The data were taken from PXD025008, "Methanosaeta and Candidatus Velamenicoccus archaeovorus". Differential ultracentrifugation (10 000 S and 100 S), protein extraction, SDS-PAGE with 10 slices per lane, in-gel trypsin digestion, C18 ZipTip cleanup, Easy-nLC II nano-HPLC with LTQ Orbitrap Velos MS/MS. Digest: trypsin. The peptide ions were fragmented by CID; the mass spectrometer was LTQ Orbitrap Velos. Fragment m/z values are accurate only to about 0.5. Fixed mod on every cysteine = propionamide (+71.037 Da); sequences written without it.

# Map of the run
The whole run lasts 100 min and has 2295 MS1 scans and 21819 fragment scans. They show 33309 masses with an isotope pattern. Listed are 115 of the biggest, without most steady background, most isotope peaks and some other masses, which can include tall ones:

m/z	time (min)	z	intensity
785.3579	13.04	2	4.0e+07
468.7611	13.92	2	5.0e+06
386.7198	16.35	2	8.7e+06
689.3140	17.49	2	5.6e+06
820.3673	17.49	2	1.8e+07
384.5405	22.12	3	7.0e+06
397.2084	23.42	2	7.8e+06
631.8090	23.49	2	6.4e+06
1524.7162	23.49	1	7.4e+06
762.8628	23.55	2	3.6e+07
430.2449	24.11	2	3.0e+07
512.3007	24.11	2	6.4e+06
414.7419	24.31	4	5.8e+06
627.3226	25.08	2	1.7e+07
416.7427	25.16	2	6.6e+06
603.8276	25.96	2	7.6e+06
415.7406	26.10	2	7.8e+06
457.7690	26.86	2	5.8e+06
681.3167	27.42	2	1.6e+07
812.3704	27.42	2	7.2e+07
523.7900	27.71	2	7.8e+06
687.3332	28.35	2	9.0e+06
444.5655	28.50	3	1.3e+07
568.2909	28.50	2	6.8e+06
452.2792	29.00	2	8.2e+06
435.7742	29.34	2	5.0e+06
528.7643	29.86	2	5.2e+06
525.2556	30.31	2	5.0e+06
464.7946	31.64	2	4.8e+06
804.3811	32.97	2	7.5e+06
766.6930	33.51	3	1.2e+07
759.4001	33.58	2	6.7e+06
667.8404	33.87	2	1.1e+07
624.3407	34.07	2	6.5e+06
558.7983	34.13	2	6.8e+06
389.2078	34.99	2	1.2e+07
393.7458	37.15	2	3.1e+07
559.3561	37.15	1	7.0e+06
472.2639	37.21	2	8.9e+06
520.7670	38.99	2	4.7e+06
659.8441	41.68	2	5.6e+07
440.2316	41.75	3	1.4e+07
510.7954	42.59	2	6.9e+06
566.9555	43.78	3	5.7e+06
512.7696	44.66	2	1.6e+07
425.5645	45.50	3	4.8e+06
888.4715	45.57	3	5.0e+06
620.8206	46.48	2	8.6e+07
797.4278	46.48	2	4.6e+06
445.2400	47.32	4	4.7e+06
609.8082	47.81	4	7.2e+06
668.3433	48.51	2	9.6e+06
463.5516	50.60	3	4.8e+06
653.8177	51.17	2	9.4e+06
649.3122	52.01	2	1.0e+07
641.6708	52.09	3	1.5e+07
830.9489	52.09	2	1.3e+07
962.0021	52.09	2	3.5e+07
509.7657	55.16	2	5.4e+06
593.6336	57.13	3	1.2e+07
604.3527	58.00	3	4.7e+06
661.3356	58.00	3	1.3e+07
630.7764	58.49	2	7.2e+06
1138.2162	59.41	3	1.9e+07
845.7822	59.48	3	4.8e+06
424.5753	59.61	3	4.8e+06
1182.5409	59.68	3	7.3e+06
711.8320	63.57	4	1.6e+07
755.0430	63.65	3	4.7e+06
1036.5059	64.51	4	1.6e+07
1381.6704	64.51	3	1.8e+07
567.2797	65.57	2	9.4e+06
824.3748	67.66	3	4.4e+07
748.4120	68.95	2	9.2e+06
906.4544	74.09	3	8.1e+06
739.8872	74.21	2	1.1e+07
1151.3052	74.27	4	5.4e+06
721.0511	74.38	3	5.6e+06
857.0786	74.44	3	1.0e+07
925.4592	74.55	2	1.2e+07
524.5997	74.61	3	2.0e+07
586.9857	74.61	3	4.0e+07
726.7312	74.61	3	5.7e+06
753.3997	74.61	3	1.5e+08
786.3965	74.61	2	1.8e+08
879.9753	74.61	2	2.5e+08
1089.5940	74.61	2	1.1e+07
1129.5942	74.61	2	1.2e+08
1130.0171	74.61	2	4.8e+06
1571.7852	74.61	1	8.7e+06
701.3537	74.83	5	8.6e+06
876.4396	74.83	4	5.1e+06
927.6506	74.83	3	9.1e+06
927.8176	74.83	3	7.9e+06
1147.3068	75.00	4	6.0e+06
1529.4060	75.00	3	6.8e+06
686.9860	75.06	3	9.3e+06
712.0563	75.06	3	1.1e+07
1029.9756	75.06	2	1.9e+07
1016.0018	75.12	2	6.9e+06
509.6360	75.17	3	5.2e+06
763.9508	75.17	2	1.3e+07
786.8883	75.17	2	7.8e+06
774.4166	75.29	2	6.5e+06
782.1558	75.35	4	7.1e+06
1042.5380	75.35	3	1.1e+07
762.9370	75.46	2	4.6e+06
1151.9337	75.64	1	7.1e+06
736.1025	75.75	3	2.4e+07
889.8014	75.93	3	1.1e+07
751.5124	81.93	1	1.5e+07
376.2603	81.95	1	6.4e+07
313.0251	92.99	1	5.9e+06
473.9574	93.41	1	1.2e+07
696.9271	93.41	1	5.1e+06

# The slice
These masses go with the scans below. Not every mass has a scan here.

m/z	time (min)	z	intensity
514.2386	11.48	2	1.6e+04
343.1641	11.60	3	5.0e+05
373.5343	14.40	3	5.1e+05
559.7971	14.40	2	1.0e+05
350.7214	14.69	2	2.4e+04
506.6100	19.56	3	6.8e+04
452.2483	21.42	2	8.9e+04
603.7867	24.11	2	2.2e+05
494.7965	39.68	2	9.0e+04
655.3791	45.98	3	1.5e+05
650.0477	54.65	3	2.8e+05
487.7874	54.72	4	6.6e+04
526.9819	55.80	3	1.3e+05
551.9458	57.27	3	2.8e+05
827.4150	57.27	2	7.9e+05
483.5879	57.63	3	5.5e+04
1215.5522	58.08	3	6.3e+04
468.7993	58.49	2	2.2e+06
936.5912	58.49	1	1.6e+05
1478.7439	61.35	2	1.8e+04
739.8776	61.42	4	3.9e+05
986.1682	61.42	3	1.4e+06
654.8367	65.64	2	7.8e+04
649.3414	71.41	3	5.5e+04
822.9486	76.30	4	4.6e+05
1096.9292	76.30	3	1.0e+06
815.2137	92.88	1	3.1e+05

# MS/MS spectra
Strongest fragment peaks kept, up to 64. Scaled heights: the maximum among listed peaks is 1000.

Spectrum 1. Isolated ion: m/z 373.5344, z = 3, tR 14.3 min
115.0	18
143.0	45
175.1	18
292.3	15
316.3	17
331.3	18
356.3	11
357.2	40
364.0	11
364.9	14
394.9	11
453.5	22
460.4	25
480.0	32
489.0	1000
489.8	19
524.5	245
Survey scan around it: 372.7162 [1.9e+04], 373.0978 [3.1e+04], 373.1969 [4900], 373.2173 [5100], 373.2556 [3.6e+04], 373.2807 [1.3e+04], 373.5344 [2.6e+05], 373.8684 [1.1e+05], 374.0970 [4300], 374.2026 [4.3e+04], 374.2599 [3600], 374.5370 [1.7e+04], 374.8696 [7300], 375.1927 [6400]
Putative peptide: AAAKEGMELAK - 99%
Marked peaks: y_9++ = 489.0; y_10++ = 524.5; b_2 = 143.0; y_9-H2O++ = 480.0; y_4 = 460.4; y_8++ = 453.5

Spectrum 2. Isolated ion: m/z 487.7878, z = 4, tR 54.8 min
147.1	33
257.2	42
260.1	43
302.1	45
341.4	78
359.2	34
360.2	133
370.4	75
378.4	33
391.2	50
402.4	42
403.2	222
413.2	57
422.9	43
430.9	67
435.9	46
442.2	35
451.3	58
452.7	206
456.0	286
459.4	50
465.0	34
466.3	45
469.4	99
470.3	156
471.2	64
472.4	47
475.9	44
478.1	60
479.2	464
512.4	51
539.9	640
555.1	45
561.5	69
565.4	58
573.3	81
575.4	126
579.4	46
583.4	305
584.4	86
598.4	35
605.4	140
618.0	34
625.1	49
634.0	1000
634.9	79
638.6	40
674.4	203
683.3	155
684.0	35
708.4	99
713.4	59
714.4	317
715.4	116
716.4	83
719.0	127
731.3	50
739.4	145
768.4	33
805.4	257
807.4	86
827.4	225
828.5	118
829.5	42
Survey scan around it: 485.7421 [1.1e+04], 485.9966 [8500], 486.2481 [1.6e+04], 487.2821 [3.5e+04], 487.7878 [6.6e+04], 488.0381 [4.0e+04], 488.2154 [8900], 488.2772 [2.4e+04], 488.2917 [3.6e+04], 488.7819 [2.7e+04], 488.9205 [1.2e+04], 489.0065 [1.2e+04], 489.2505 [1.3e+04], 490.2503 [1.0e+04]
Putative peptide: LVSLVAVGMPAEIPAPQKK - 99%
Marked peaks: y_12++ = 634.0; y_10++ = 539.9; b_6 = 583.4; y_8++ or y_13+++ = 456.0; y_3 = 403.2; y_13-H2O++ = 674.4; y_13++ = 683.3; b_8 = 739.4; y_11++ = 605.4; y_10+++ = 360.2; y_14++ = 719.0; b_12-H2O++ = 575.4; b_6-H2O = 565.4; b_4 = 413.2; b_5 = 512.4; y_1 = 147.1; y_15++ = 768.4

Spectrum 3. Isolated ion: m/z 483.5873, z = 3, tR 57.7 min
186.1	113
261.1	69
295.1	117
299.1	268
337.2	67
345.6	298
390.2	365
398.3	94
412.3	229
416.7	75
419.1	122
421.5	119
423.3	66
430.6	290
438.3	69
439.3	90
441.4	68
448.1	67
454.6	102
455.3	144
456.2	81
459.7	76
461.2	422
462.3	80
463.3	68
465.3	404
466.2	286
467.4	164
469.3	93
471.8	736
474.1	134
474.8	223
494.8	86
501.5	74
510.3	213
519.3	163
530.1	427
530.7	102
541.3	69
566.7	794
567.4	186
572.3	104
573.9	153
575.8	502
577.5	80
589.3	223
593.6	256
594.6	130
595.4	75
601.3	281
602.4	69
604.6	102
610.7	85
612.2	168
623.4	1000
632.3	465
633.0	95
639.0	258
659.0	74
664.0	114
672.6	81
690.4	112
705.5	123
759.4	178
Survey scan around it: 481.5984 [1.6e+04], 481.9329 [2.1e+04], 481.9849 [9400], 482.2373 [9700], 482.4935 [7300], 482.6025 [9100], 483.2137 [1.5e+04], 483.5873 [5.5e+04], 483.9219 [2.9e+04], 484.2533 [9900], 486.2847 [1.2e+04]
Putative peptide: NALIEAFTQASQR - 99%
Marked peaks: y_10++ = 575.8; y_11++ = 632.3; b_10++ = 530.1; y_4 = 461.2; y_3 = 390.2; y_6++ = 345.6; b_8++ = 430.6; b_3 = 299.1; b_4 = 412.3; y_5 = 589.3; b_7 = 759.4; y_9++ = 519.3; b_11++ = 573.9; y_7++ = 419.1; y_5++ = 295.1; b_2 = 186.1; y_6 = 690.4; y_5-NH3 = 572.3; b_9++ = 494.8; y_4 isotope = 462.3; y_12-H2O++ = 659.0; b_5 = 541.3

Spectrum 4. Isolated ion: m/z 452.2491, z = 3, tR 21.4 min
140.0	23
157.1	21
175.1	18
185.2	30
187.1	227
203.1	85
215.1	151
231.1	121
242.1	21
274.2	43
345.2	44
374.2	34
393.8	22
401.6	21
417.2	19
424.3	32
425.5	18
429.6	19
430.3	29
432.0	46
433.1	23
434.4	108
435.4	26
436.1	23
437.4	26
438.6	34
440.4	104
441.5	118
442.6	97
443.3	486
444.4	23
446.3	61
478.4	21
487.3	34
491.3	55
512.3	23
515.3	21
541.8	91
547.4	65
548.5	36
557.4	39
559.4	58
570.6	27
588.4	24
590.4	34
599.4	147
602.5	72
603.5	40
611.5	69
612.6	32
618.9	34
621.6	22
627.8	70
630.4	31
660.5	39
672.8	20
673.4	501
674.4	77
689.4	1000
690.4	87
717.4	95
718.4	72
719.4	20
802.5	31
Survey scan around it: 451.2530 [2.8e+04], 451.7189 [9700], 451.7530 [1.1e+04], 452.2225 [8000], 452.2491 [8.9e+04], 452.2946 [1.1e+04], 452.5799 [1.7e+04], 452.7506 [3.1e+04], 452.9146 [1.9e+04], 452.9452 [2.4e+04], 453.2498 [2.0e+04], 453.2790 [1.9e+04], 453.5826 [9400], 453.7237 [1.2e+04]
Putative peptide: unknown

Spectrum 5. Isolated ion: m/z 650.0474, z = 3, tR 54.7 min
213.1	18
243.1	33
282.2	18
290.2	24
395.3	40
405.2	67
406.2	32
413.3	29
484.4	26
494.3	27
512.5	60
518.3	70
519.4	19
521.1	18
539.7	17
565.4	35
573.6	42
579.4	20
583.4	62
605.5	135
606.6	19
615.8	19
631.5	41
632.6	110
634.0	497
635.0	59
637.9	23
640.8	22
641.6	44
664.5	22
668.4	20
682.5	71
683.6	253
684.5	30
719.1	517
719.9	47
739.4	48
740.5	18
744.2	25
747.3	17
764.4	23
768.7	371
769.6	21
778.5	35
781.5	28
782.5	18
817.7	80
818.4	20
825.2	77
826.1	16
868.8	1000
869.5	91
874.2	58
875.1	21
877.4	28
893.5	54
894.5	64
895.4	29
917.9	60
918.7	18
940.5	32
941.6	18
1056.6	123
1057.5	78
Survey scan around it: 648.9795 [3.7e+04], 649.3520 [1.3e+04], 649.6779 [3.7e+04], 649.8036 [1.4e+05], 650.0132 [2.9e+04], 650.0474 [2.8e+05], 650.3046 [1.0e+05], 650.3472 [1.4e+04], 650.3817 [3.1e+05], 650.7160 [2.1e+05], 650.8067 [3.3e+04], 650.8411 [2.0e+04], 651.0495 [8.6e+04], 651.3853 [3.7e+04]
The same neutral mass as scan 2, at another charge and at about the same time. The peaks in common include that scan's b_5, b_6, b_8, y_11++, y_12++, y_13++, y_14++ and y_15++.
Putative peptide: LVSLVAVGMPAEIPAPQKK - 99%
Marked peaks: y_17++ = 868.8; y_14++ = 719.1; y_12++ = 634.0; y_15++ = 768.7; y_13++ = 683.6; y_11++ = 605.5; y_16++ = 825.2; b_7 = 682.5; b_6 = 583.4; b_5 = 512.5; b_8 = 739.4; b_4-H2O = 395.3; b_6-H2O = 565.4; b_4 = 413.3; y_7 = 781.5; b_5-H2O = 494.3; b_7-H2O = 664.5; b_8 isotope = 740.5

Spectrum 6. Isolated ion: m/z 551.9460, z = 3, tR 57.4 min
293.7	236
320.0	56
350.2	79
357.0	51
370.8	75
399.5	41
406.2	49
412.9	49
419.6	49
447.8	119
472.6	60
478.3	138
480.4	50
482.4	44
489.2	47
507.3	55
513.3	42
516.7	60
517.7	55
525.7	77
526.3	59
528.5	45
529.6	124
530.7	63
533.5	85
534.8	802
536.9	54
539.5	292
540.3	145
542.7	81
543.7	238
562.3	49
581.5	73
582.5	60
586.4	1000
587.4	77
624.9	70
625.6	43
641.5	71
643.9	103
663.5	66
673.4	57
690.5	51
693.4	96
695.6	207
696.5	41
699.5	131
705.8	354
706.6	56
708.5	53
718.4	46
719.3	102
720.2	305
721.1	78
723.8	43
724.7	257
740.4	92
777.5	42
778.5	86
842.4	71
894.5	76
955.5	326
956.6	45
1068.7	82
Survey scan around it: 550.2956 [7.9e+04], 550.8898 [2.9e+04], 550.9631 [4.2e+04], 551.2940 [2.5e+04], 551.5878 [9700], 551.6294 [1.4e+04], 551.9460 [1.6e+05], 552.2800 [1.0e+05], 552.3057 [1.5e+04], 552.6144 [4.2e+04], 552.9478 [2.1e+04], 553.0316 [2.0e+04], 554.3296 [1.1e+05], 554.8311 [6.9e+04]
Putative peptide: SGNFTSTFLLPQDAR - 99%
Marked peaks: y_5 = 586.4; b_10++ = 534.8; b_9 = 955.5; y_5++ = 293.7; b_9++ = 478.3; y_6 = 699.5; b_14++ = 740.4; b_10 = 1068.7; y_5 isotope = 587.4; b_8 = 842.4; b_5 = 507.3; y_8++ = 480.4; b_4 = 406.2; b_9 isotope = 956.6

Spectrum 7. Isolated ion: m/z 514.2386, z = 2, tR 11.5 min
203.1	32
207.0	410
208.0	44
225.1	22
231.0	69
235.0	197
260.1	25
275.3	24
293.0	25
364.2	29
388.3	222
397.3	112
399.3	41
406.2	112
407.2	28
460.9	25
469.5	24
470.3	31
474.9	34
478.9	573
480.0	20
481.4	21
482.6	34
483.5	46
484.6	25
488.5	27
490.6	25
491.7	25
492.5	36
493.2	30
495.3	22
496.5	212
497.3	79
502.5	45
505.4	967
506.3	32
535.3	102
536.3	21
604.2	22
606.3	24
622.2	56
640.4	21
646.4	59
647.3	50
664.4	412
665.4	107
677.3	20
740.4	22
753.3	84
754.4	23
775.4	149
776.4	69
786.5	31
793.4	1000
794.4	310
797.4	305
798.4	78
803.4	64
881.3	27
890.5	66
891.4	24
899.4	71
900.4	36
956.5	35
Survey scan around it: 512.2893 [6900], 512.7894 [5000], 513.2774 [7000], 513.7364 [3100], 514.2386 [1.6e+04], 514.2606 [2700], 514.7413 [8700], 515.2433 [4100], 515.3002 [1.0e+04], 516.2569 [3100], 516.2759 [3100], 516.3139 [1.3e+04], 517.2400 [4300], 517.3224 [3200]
Putative peptide: AYEEEMKK - 90%
Marked peaks: y_6 = 793.4; prec-H2O++ = 505.4; y_7++ = 478.9; y_5 = 664.4; a_2 = 207.0; y_6 isotope = 794.4; y_3-H2O or y_6-H2O++ = 388.3; b_2 = 235.0; y_6-H2O = 775.4; y_6++ = 397.3; y_3 = 406.2; y_5 isotope = 665.4; y_4 = 535.3; b_6 = 753.3; y_5-H2O = 646.4; b_5 = 622.2; b_4 = 493.2; b_3 = 364.2; y_3 isotope = 407.2; b_7 = 881.3; y_2 = 275.3; b_6 isotope = 754.4; b_5-H2O = 604.2; y_4 isotope = 536.3

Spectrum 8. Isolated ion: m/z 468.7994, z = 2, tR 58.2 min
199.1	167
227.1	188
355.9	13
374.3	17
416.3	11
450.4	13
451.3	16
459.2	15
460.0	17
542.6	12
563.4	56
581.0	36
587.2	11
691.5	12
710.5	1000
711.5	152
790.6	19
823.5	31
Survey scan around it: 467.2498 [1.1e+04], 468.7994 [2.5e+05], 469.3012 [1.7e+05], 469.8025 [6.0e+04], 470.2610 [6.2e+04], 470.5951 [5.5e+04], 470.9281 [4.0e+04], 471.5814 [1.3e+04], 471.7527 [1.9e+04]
Putative peptide: IIFFVAVK - 99%
Marked peaks: y_6 = 710.5; b_2 = 227.1; a_2 = 199.1; y_6 isotope = 711.5; y_5 = 563.4; y_7 = 823.5; b_3 = 374.3; b_6 = 691.5

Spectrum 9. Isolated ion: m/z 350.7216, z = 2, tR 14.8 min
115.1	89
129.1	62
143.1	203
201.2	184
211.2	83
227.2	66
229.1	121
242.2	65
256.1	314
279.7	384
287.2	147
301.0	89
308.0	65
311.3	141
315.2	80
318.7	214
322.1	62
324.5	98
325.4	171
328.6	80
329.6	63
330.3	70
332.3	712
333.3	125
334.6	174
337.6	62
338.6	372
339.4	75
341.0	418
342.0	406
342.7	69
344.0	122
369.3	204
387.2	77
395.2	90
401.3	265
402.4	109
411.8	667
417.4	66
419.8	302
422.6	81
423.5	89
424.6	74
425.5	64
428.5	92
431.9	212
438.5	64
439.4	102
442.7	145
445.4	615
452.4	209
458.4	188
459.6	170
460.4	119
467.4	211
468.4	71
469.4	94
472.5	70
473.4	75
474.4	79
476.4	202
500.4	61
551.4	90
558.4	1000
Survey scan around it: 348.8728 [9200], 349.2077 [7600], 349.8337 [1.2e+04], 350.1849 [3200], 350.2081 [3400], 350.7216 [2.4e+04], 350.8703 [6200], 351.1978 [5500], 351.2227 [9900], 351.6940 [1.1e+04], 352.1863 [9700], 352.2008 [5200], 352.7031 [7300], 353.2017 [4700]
Putative peptide: AAILGQK - 90%
Marked peaks: y_5 = 558.4; y_3 = 332.3; y_4 = 445.4; y_5++ = 279.7; b_3 = 256.1; b_4 = 369.3; b_2 = 143.1; a_2 = 115.1

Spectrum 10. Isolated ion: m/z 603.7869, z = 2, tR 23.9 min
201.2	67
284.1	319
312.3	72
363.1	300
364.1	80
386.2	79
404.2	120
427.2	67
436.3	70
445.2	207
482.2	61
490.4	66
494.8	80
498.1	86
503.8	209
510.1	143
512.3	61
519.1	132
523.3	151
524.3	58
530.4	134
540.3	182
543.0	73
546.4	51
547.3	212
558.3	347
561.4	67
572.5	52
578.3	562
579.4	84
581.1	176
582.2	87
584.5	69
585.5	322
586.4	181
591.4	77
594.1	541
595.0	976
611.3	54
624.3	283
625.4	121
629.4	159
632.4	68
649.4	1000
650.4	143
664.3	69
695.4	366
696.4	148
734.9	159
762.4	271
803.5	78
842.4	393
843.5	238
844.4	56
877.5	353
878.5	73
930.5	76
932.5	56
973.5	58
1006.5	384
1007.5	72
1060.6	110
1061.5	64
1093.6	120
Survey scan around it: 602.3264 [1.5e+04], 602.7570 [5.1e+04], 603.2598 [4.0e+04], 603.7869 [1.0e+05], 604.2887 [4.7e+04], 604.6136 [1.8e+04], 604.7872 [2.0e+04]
Putative peptide: LSEDIACEQK - 99%
Marked peaks: y_5 = 649.4; prec-H2O++ = 595.0; y_4 = 578.3; y_8 = 1006.5; y_7 = 877.5; b_5 = 558.3; y_6 = 762.4; y_9++ = 547.3; y_8++ = 503.8; b_4 = 445.2; b_5-H2O = 540.3; b_6 = 629.4; y_5 isotope = 650.4; a_5 = 530.4; y_3 = 404.2; y_9 = 1093.6; b_9 = 1060.6; y_4 isotope = 579.4; y_3-H2O = 386.2; b_7 = 803.5; y_7 isotope = 878.5; y_8 isotope = 1007.5; b_3-H2O = 312.3; y_5-NH3 = 632.4; b_4-H2O = 427.2; b_2 = 201.2; b_9 isotope = 1061.5; b_8 = 932.5; b_6-H2O = 611.3

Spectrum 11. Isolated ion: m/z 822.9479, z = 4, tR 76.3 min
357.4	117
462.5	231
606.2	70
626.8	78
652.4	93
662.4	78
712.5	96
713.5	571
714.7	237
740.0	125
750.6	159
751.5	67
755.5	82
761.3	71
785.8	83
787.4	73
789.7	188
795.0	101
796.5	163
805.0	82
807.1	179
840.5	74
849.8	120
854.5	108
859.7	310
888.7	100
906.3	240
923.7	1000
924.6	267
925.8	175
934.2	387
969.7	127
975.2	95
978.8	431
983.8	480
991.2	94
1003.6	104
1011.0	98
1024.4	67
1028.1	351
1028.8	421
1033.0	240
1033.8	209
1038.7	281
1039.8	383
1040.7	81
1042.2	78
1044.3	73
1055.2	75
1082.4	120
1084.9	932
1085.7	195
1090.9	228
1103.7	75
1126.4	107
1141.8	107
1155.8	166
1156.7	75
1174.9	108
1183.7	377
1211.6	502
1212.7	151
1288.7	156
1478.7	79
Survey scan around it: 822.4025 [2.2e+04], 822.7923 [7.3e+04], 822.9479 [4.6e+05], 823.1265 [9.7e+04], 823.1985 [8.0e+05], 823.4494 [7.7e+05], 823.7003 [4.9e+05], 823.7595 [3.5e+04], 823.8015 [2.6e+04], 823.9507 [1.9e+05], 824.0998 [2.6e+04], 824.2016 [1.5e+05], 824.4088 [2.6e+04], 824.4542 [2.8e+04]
Putative peptide: YVYILTNTNEPGILQFVVDADPLPAIITAK - 90%
Marked peaks: y_9 = 923.7; y_7 = 713.5; b_10 or y_23++ = 1211.6; b_17++ = 983.8; b_16++ = 934.2; y_20++ = 1039.8; b_21++ = 1183.7; y_10 = 1038.7; y_9 isotope = 924.6; y_17++ = 906.3; b_18++ = 1033.0; y_7 isotope = 714.7; y_9++ = 462.5; b_19++ = 1090.9; b_23++ = 1288.7; y_16++ = 849.8; y_7++ = 357.4; b_21-H2O++ = 1174.9; b_20++ = 1126.4; y_19++ = 991.2; b_5 = 652.4; y_15++ = 785.8; b_13 = 1478.7; y_13++ = 662.4; y_16-H2O++ = 840.5

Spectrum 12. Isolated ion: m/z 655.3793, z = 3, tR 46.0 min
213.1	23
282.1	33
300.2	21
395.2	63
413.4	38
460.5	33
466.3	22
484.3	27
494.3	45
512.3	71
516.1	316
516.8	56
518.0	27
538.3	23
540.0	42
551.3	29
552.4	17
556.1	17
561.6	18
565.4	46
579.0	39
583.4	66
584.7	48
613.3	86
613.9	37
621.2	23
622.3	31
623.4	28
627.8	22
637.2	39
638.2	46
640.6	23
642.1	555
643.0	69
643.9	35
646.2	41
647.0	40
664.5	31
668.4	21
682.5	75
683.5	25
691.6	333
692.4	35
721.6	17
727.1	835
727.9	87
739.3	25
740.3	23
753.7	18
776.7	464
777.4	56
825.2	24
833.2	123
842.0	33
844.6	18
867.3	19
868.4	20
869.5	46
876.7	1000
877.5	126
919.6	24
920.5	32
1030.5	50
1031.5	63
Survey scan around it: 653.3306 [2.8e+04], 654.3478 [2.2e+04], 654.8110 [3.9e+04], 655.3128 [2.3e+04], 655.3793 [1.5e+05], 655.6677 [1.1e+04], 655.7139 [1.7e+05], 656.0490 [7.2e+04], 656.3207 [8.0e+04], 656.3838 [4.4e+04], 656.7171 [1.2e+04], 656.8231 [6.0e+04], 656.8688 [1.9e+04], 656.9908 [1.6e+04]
Relative to scan 2, this peptide measures about 15.99 Da heavier. The peaks in common include scan 2's b_4, b_5, b_6 and y_10++. Shifted by that mass, divided by the ion's charge: that scan's y_11++ to 613.3, y_12++ to 642.1, y_13++ to 691.6, y_14++ to 727.1, y_15++ to 776.7.
Putative peptide: LVSLVAVGM(+15.99)PAEIPAPQKK - 99%
Marked peaks: y_17++ = 876.7; y_14++ = 727.1; y_12++ = 642.1; y_15++ = 776.7; y_13++ = 691.6; y_16++ = 833.2; y_11++ = 613.3; b_7 = 682.5; b_5 = 512.3; b_6 = 583.4; b_6-H2O = 565.4; b_5-H2O = 494.3; y_10++ = 540.0; b_4 = 413.4; b_7-H2O = 664.5; b_7 isotope = 683.5; b_2 = 213.1; b_3 = 300.2; y_6 = 668.4

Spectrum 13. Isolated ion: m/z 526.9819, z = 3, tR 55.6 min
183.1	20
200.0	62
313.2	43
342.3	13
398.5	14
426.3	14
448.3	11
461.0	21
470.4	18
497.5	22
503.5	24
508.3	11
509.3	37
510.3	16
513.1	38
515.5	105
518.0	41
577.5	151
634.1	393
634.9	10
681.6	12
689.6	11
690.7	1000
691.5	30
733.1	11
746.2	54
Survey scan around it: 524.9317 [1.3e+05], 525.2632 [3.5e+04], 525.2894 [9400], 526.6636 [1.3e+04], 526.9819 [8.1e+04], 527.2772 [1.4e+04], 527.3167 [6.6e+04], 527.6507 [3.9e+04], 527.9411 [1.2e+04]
Putative peptide: AQLIEEVIRPALAR - 99%
Marked peaks: y_12++ = 690.7; y_11++ = 634.1; y_10++ = 577.5; b_2 = 200.0; b_3 = 313.2; b_9-H2O++ = 518.0; y_9++ = 513.1; y_5-H2O = 509.3; y_13+++ = 503.5; b_2-NH3 = 183.1; y_5-H2O isotope = 510.3

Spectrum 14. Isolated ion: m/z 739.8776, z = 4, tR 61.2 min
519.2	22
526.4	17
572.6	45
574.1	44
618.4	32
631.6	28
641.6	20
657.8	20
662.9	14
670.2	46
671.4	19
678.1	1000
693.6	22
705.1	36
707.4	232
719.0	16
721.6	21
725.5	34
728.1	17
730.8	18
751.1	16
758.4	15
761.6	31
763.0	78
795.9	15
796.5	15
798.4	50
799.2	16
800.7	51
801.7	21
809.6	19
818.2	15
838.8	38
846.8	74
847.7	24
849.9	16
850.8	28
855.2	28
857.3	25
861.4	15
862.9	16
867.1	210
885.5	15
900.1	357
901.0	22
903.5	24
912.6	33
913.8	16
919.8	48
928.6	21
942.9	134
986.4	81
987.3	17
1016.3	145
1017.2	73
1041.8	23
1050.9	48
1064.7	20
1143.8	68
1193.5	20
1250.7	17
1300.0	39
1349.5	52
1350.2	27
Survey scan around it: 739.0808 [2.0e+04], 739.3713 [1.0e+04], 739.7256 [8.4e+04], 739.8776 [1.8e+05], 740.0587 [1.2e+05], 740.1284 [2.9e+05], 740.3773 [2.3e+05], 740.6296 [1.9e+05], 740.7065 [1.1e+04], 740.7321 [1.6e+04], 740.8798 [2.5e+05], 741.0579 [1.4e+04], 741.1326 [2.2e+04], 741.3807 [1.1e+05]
Putative peptide: SLDEGQQVEFDIEQGPKGEQAVNVVKL - 99%
Marked peaks: b_26+++ or b_17-NH3++ = 942.9; b_9 = 986.4; b_21++ = 1143.8; y_15++ = 798.4; y_13++ = 670.2; y_5 = 572.6; y_17++ = 912.6; y_16++ = 855.2; b_8 = 857.3; b_9 isotope = 987.3

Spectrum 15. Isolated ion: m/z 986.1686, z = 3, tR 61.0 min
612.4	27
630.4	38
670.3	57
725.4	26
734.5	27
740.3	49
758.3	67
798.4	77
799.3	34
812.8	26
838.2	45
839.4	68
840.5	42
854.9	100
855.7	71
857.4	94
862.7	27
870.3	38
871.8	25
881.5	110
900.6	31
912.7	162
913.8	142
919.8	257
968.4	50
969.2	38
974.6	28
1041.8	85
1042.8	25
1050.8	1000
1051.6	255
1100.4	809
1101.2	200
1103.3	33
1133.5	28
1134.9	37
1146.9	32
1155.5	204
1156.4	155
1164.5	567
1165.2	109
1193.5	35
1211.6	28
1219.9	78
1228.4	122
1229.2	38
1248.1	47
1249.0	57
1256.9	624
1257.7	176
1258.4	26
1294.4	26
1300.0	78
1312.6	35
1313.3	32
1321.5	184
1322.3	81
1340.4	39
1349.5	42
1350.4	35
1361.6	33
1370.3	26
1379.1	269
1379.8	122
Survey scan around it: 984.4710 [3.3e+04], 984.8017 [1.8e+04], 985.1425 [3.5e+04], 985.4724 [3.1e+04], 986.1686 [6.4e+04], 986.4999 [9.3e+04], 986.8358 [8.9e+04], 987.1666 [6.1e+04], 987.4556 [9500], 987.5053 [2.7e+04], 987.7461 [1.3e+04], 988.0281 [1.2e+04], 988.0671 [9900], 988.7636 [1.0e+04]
Same neutral mass as scan 14, in a different charge state and at about the same time. Recurring here: scan 14's b_8, y_15++, y_16++ and y_17++.
Putative peptide: SLDEGQQVEFDIEQGPKGEQAVNVVKL - 99%
Marked peaks: y_19++ = 1050.8; y_20++ = 1100.4; y_23++ = 1256.9; y_21++ = 1164.5; y_25++ = 1379.1; y_25+++ = 919.8; y_24++ = 1321.5; y_17++ = 912.7; y_22++ = 1228.4; y_24+++ = 881.5; y_16++ = 854.9; b_8 = 857.4; y_19-H2O++ = 1041.8; y_15++ = 798.4; b_8-H2O = 839.4; b_7 = 758.3; b_7-H2O = 740.3; b_6 = 630.4; b_12 = 1361.6; b_10 = 1133.5

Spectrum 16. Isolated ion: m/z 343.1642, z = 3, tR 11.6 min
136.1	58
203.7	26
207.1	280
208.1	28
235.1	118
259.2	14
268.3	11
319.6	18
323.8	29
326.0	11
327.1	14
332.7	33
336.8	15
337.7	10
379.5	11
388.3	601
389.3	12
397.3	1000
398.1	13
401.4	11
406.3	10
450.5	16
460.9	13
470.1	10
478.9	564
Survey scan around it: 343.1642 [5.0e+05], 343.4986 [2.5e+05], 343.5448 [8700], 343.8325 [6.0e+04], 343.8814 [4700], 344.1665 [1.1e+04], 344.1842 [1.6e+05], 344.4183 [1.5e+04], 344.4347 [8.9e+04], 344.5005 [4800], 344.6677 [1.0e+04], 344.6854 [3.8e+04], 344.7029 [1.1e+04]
Same neutral mass as scan 7, at another charge and at about the same time. Shared peaks include scan 7's b_2, y_6++ and y_7++.
Putative peptide: AYEEEMKK - 99%
Marked peaks: y_6++ = 397.3; y_3-H2O or y_6-H2O++ = 388.3; y_7++ = 478.9; a_2 = 207.1; b_2 = 235.1; imm Y = 136.1; y_5++ = 332.7; y_5-H2O++ = 323.8; y_3++ = 203.7

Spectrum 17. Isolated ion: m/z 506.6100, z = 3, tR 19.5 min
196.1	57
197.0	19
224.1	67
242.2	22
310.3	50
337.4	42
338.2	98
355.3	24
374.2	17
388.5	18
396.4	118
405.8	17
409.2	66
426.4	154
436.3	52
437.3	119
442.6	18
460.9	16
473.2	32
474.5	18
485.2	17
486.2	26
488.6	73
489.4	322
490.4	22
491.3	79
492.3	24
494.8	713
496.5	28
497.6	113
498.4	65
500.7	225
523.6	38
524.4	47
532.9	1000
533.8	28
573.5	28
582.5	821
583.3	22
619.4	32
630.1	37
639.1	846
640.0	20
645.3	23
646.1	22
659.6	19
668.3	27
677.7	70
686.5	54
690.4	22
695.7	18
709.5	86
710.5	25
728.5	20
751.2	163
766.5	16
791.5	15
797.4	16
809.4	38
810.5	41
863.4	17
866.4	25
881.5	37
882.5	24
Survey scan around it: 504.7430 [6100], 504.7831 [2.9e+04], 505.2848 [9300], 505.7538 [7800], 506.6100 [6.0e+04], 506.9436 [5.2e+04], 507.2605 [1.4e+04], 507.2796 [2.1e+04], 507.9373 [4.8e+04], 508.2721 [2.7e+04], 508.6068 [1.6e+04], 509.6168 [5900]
Putative peptide: QLIVSGETAKGGTEK - 99%
Marked peaks: y_11++ = 532.9; y_13++ = 639.1; y_12++ = 582.5; y_10++ = 489.4; prec-H2O+++ = 500.7; y_13+++ or a_4 = 426.4; b_4-NH3 = 437.3; y_8++ = 396.4; b_3-NH3 = 338.2; b_7-H2O = 709.5; y_5 = 491.3; b_4-H2O = 436.3; b_9-H2O = 881.5; y_6 = 619.4; b_7-H2O isotope = 710.5; b_9-H2O isotope = 882.5; y_5 isotope = 492.3; b_2 = 242.2; y_7 = 690.4

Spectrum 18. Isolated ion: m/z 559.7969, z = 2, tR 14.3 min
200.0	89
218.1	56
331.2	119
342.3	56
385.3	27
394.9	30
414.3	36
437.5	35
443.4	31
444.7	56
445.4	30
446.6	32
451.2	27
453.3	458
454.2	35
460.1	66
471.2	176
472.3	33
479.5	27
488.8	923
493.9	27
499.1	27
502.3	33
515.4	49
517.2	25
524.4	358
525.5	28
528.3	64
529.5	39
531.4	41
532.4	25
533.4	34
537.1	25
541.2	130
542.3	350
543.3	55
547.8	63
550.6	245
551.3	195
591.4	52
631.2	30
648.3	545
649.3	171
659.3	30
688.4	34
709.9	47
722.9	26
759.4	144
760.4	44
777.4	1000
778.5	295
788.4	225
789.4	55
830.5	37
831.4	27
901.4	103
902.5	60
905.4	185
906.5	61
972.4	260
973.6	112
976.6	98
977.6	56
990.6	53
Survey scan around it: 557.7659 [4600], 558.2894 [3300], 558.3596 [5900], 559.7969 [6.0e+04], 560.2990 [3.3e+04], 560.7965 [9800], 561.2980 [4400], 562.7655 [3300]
Same neutral mass as scan 1, at another charge and at about the same time. The peaks in common include scan 1's y_8++, y_9++ and y_10++.
Putative peptide: AAAKEGMELAK - 99%
Marked peaks: y_7 = 777.4; y_9++ = 488.8; y_6 = 648.3; y_8++ = 453.3; y_10++ = 524.4; y_7 isotope = 778.5; b_10 = 972.4; prec-H2O++ = 550.6; b_8 = 788.4; y_8 = 905.4; b_5 = 471.2; y_6 isotope = 649.3; y_7-H2O = 759.4; y_3 = 331.2; b_10 isotope = 973.6; b_9 = 901.4; y_9 = 976.6; y_2-H2O = 200.0; b_6 = 528.3; y_8 isotope = 906.5; b_9 isotope = 902.5; y_9 isotope = 977.6; y_2 = 218.1; b_4 = 342.3; b_8 isotope = 789.4; y_5 = 591.4; b_5 isotope = 472.3; b_7 = 659.3

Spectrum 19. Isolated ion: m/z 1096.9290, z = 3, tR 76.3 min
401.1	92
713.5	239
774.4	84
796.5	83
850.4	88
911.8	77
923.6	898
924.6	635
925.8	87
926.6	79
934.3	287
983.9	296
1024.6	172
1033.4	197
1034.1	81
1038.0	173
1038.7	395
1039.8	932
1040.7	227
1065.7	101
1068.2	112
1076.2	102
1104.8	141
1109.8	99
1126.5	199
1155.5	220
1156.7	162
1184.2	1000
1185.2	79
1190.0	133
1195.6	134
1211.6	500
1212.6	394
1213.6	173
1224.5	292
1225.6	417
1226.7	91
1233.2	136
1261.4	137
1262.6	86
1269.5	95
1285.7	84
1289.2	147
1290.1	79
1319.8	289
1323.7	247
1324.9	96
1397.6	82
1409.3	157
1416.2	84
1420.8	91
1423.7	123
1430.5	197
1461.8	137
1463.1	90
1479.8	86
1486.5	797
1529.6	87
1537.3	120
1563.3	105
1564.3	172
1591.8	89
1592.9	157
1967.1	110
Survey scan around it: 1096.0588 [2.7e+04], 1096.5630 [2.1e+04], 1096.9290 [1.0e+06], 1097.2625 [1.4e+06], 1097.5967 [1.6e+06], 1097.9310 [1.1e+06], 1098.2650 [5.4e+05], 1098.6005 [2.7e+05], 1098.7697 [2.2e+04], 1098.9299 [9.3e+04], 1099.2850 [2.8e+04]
The same neutral mass as scan 11, in a different charge state and at about the same time. Recurring here: that scan's b_16++, b_17++, b_18++, b_20++, y_7, y_9, y_10 and y_20++.
Putative peptide: YVYILTNTNEPGILQFVVDADPLPAIITAK - 90%
Marked peaks: y_20++ = 1039.8; y_9 = 923.6; y_9 isotope = 924.6; b_10 = 1211.6; y_10 = 1038.7; b_10 isotope = 1212.6; b_17++ = 983.9; y_12 = 1224.5; b_16++ = 934.3; y_13 = 1323.7; y_7 = 713.5; b_20++ = 1126.5; b_18++ = 1033.4; b_13-NH3 = 1461.8; y_11 = 1109.8; y_13 isotope = 1324.9; b_14 = 1591.8; b_7-NH3 = 850.4; b_14++ = 796.5

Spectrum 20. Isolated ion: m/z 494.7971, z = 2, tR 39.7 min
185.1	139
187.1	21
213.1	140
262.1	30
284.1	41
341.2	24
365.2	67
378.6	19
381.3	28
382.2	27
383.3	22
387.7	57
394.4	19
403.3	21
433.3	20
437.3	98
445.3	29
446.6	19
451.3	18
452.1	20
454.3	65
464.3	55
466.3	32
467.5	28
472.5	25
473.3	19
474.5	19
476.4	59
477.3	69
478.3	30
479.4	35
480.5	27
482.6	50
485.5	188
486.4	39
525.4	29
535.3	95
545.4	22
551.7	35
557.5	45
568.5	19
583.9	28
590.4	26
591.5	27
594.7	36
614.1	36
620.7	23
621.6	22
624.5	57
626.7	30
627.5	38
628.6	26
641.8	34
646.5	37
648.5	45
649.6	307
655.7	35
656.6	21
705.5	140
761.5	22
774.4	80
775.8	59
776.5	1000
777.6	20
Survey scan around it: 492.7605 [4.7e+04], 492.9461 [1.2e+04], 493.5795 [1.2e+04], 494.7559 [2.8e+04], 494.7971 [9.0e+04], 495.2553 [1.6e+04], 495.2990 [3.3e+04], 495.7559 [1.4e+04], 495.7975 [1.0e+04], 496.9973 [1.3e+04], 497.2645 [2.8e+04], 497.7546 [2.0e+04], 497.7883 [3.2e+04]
Putative peptide: VIAGLAVSMK - 99%
Marked peaks: y_8 = 776.5; b_2 = 213.1; y_7 = 705.5; a_2 = 185.1; y_5 = 535.3; y_3 = 365.2; b_5 = 454.3; b_7 = 624.5; y_4 = 464.3; y_6 = 648.5; b_6 = 525.4; b_4 = 341.2; y_8 isotope = 777.6

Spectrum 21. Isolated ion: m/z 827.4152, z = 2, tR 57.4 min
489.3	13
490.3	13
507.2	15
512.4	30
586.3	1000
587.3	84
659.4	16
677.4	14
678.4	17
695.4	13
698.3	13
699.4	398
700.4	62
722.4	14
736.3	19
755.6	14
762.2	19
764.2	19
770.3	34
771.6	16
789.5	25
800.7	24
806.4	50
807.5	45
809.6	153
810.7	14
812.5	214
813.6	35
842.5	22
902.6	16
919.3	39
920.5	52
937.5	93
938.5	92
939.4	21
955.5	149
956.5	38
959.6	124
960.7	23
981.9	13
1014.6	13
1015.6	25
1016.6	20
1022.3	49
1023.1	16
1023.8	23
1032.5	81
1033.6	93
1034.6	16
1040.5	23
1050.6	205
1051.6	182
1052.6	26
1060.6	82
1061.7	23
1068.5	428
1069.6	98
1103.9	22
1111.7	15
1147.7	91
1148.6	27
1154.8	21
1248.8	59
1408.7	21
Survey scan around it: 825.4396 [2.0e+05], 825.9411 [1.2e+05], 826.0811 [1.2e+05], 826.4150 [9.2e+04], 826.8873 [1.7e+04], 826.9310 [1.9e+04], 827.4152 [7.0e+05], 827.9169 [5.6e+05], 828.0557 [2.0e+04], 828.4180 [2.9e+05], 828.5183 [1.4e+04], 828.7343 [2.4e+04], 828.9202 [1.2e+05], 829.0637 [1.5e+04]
Same neutral mass as scan 6, at another charge and at about the same time. Shared peaks include that scan's b_8, b_9, b_10, y_5 and y_6.
Putative peptide: SGNFTSTFLLPQDAR - 99%
Marked peaks: y_5 = 586.3; b_10 = 1068.5; y_6 = 699.4; y_7 = 812.5; b_10-H2O = 1050.6; b_9 = 955.5; y_8 = 959.6; b_10 isotope = 1069.6; b_9-H2O = 937.5; y_10 = 1147.7; y_5 isotope = 587.3; y_9 = 1060.6; y_6 isotope = 700.4; y_11 = 1248.8; b_9 isotope = 956.5; y_7 isotope = 813.6; a_10 = 1040.5; y_8 isotope = 960.7; y_9 isotope = 1061.7; b_8 = 842.5; b_13 = 1408.7; b_7-H2O = 677.4; b_7 = 695.4

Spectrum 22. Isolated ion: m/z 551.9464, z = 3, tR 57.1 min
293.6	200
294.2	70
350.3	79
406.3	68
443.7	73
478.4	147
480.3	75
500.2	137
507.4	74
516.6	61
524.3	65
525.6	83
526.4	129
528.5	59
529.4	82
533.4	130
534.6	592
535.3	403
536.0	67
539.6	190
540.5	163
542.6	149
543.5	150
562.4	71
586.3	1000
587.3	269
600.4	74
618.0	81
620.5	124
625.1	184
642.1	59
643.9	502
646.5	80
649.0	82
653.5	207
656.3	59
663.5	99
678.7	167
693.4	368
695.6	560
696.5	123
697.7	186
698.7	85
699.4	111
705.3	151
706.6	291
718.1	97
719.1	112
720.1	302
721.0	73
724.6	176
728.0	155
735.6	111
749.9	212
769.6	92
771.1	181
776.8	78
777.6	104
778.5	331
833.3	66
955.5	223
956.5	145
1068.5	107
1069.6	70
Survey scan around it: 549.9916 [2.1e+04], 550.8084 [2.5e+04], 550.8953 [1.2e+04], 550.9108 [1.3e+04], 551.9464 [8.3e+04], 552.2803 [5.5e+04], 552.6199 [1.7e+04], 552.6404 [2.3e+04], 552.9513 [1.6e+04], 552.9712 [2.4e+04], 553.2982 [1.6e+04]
Same precursor as scan 6 and at about the same time. The peaks in common include that scan's b_5, b_9, b_9++, b_10, b_10++, y_5, y_6 and y_8++.
Putative peptide: SGNFTSTFLLPQDAR - 90%
Marked peaks: y_5 = 586.3; b_10++ = 534.6; y_5 isotope = 587.3; b_9 = 955.5; y_11++ = 625.1; b_13++ = 705.3; b_9++ = 478.4; b_9 isotope = 956.5; y_6 = 699.4; b_10 = 1068.5; y_6++ = 350.3; y_8++ = 480.3; b_5 = 507.4; b_10 isotope = 1069.6; b_4 = 406.3

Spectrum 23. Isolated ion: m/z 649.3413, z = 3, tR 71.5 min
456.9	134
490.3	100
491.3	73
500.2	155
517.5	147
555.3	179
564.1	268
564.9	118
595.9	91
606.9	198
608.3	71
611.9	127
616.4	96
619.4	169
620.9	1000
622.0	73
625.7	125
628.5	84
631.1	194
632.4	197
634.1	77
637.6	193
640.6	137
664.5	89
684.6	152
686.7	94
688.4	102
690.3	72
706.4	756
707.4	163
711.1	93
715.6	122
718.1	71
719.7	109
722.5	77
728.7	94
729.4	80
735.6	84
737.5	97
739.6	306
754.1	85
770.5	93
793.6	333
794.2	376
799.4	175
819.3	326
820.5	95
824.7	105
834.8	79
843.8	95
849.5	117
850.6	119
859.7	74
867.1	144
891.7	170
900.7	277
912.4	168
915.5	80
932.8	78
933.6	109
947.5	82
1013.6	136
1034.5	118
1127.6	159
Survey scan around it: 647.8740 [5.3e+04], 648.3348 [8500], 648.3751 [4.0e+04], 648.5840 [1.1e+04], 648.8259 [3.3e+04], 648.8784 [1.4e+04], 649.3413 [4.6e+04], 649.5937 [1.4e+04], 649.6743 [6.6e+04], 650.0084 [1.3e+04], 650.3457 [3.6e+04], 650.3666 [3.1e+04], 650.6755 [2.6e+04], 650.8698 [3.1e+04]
Putative peptide: REDILGDISQISEETLK - 99%
Marked peaks: b_11++ = 620.9; y_6 = 706.4; b_14++ = 793.6; y_7 = 819.3; b_16++ = 900.7; b_7 = 799.4; b_16-H2O++ = 891.7; y_5 = 619.4; b_8 = 912.4; y_6 isotope = 707.4; b_10 = 1127.6; b_8++ = 456.9; y_9 = 1034.5; y_4 = 490.3; y_7 isotope = 820.5; b_12++ = 664.5; y_8 = 947.5

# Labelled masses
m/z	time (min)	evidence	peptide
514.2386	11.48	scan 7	AYEEEMKK
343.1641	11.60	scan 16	AYEEEMKK
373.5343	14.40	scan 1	AAAKEGMELAK
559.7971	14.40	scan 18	AAAKEGMELAK
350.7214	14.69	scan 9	AAILGQK
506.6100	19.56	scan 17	QLIVSGETAKGGTEK
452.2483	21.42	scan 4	unassigned
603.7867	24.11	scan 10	LSEDIACEQK
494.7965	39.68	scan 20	VIAGLAVSMK
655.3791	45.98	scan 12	LVSLVAVGM(+15.99)PAEIPAPQKK
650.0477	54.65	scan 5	LVSLVAVGMPAEIPAPQKK
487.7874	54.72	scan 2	LVSLVAVGMPAEIPAPQKK
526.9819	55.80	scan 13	AQLIEEVIRPALAR
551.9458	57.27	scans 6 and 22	SGNFTSTFLLPQDAR
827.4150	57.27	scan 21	SGNFTSTFLLPQDAR
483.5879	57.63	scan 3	NALIEAFTQASQR
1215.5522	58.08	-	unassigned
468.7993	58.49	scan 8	IIFFVAVK
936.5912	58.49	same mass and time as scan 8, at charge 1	IIFFVAVK
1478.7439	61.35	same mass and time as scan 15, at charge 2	SLDEGQQVEFDIEQGPKGEQAVNVVKL
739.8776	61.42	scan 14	SLDEGQQVEFDIEQGPKGEQAVNVVKL
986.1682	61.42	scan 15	SLDEGQQVEFDIEQGPKGEQAVNVVKL
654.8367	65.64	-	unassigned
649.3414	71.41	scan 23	REDILGDISQISEETLK
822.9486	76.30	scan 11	YVYILTNTNEPGILQFVVDADPLPAIITAK
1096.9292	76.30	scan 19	YVYILTNTNEPGILQFVVDADPLPAIITAK
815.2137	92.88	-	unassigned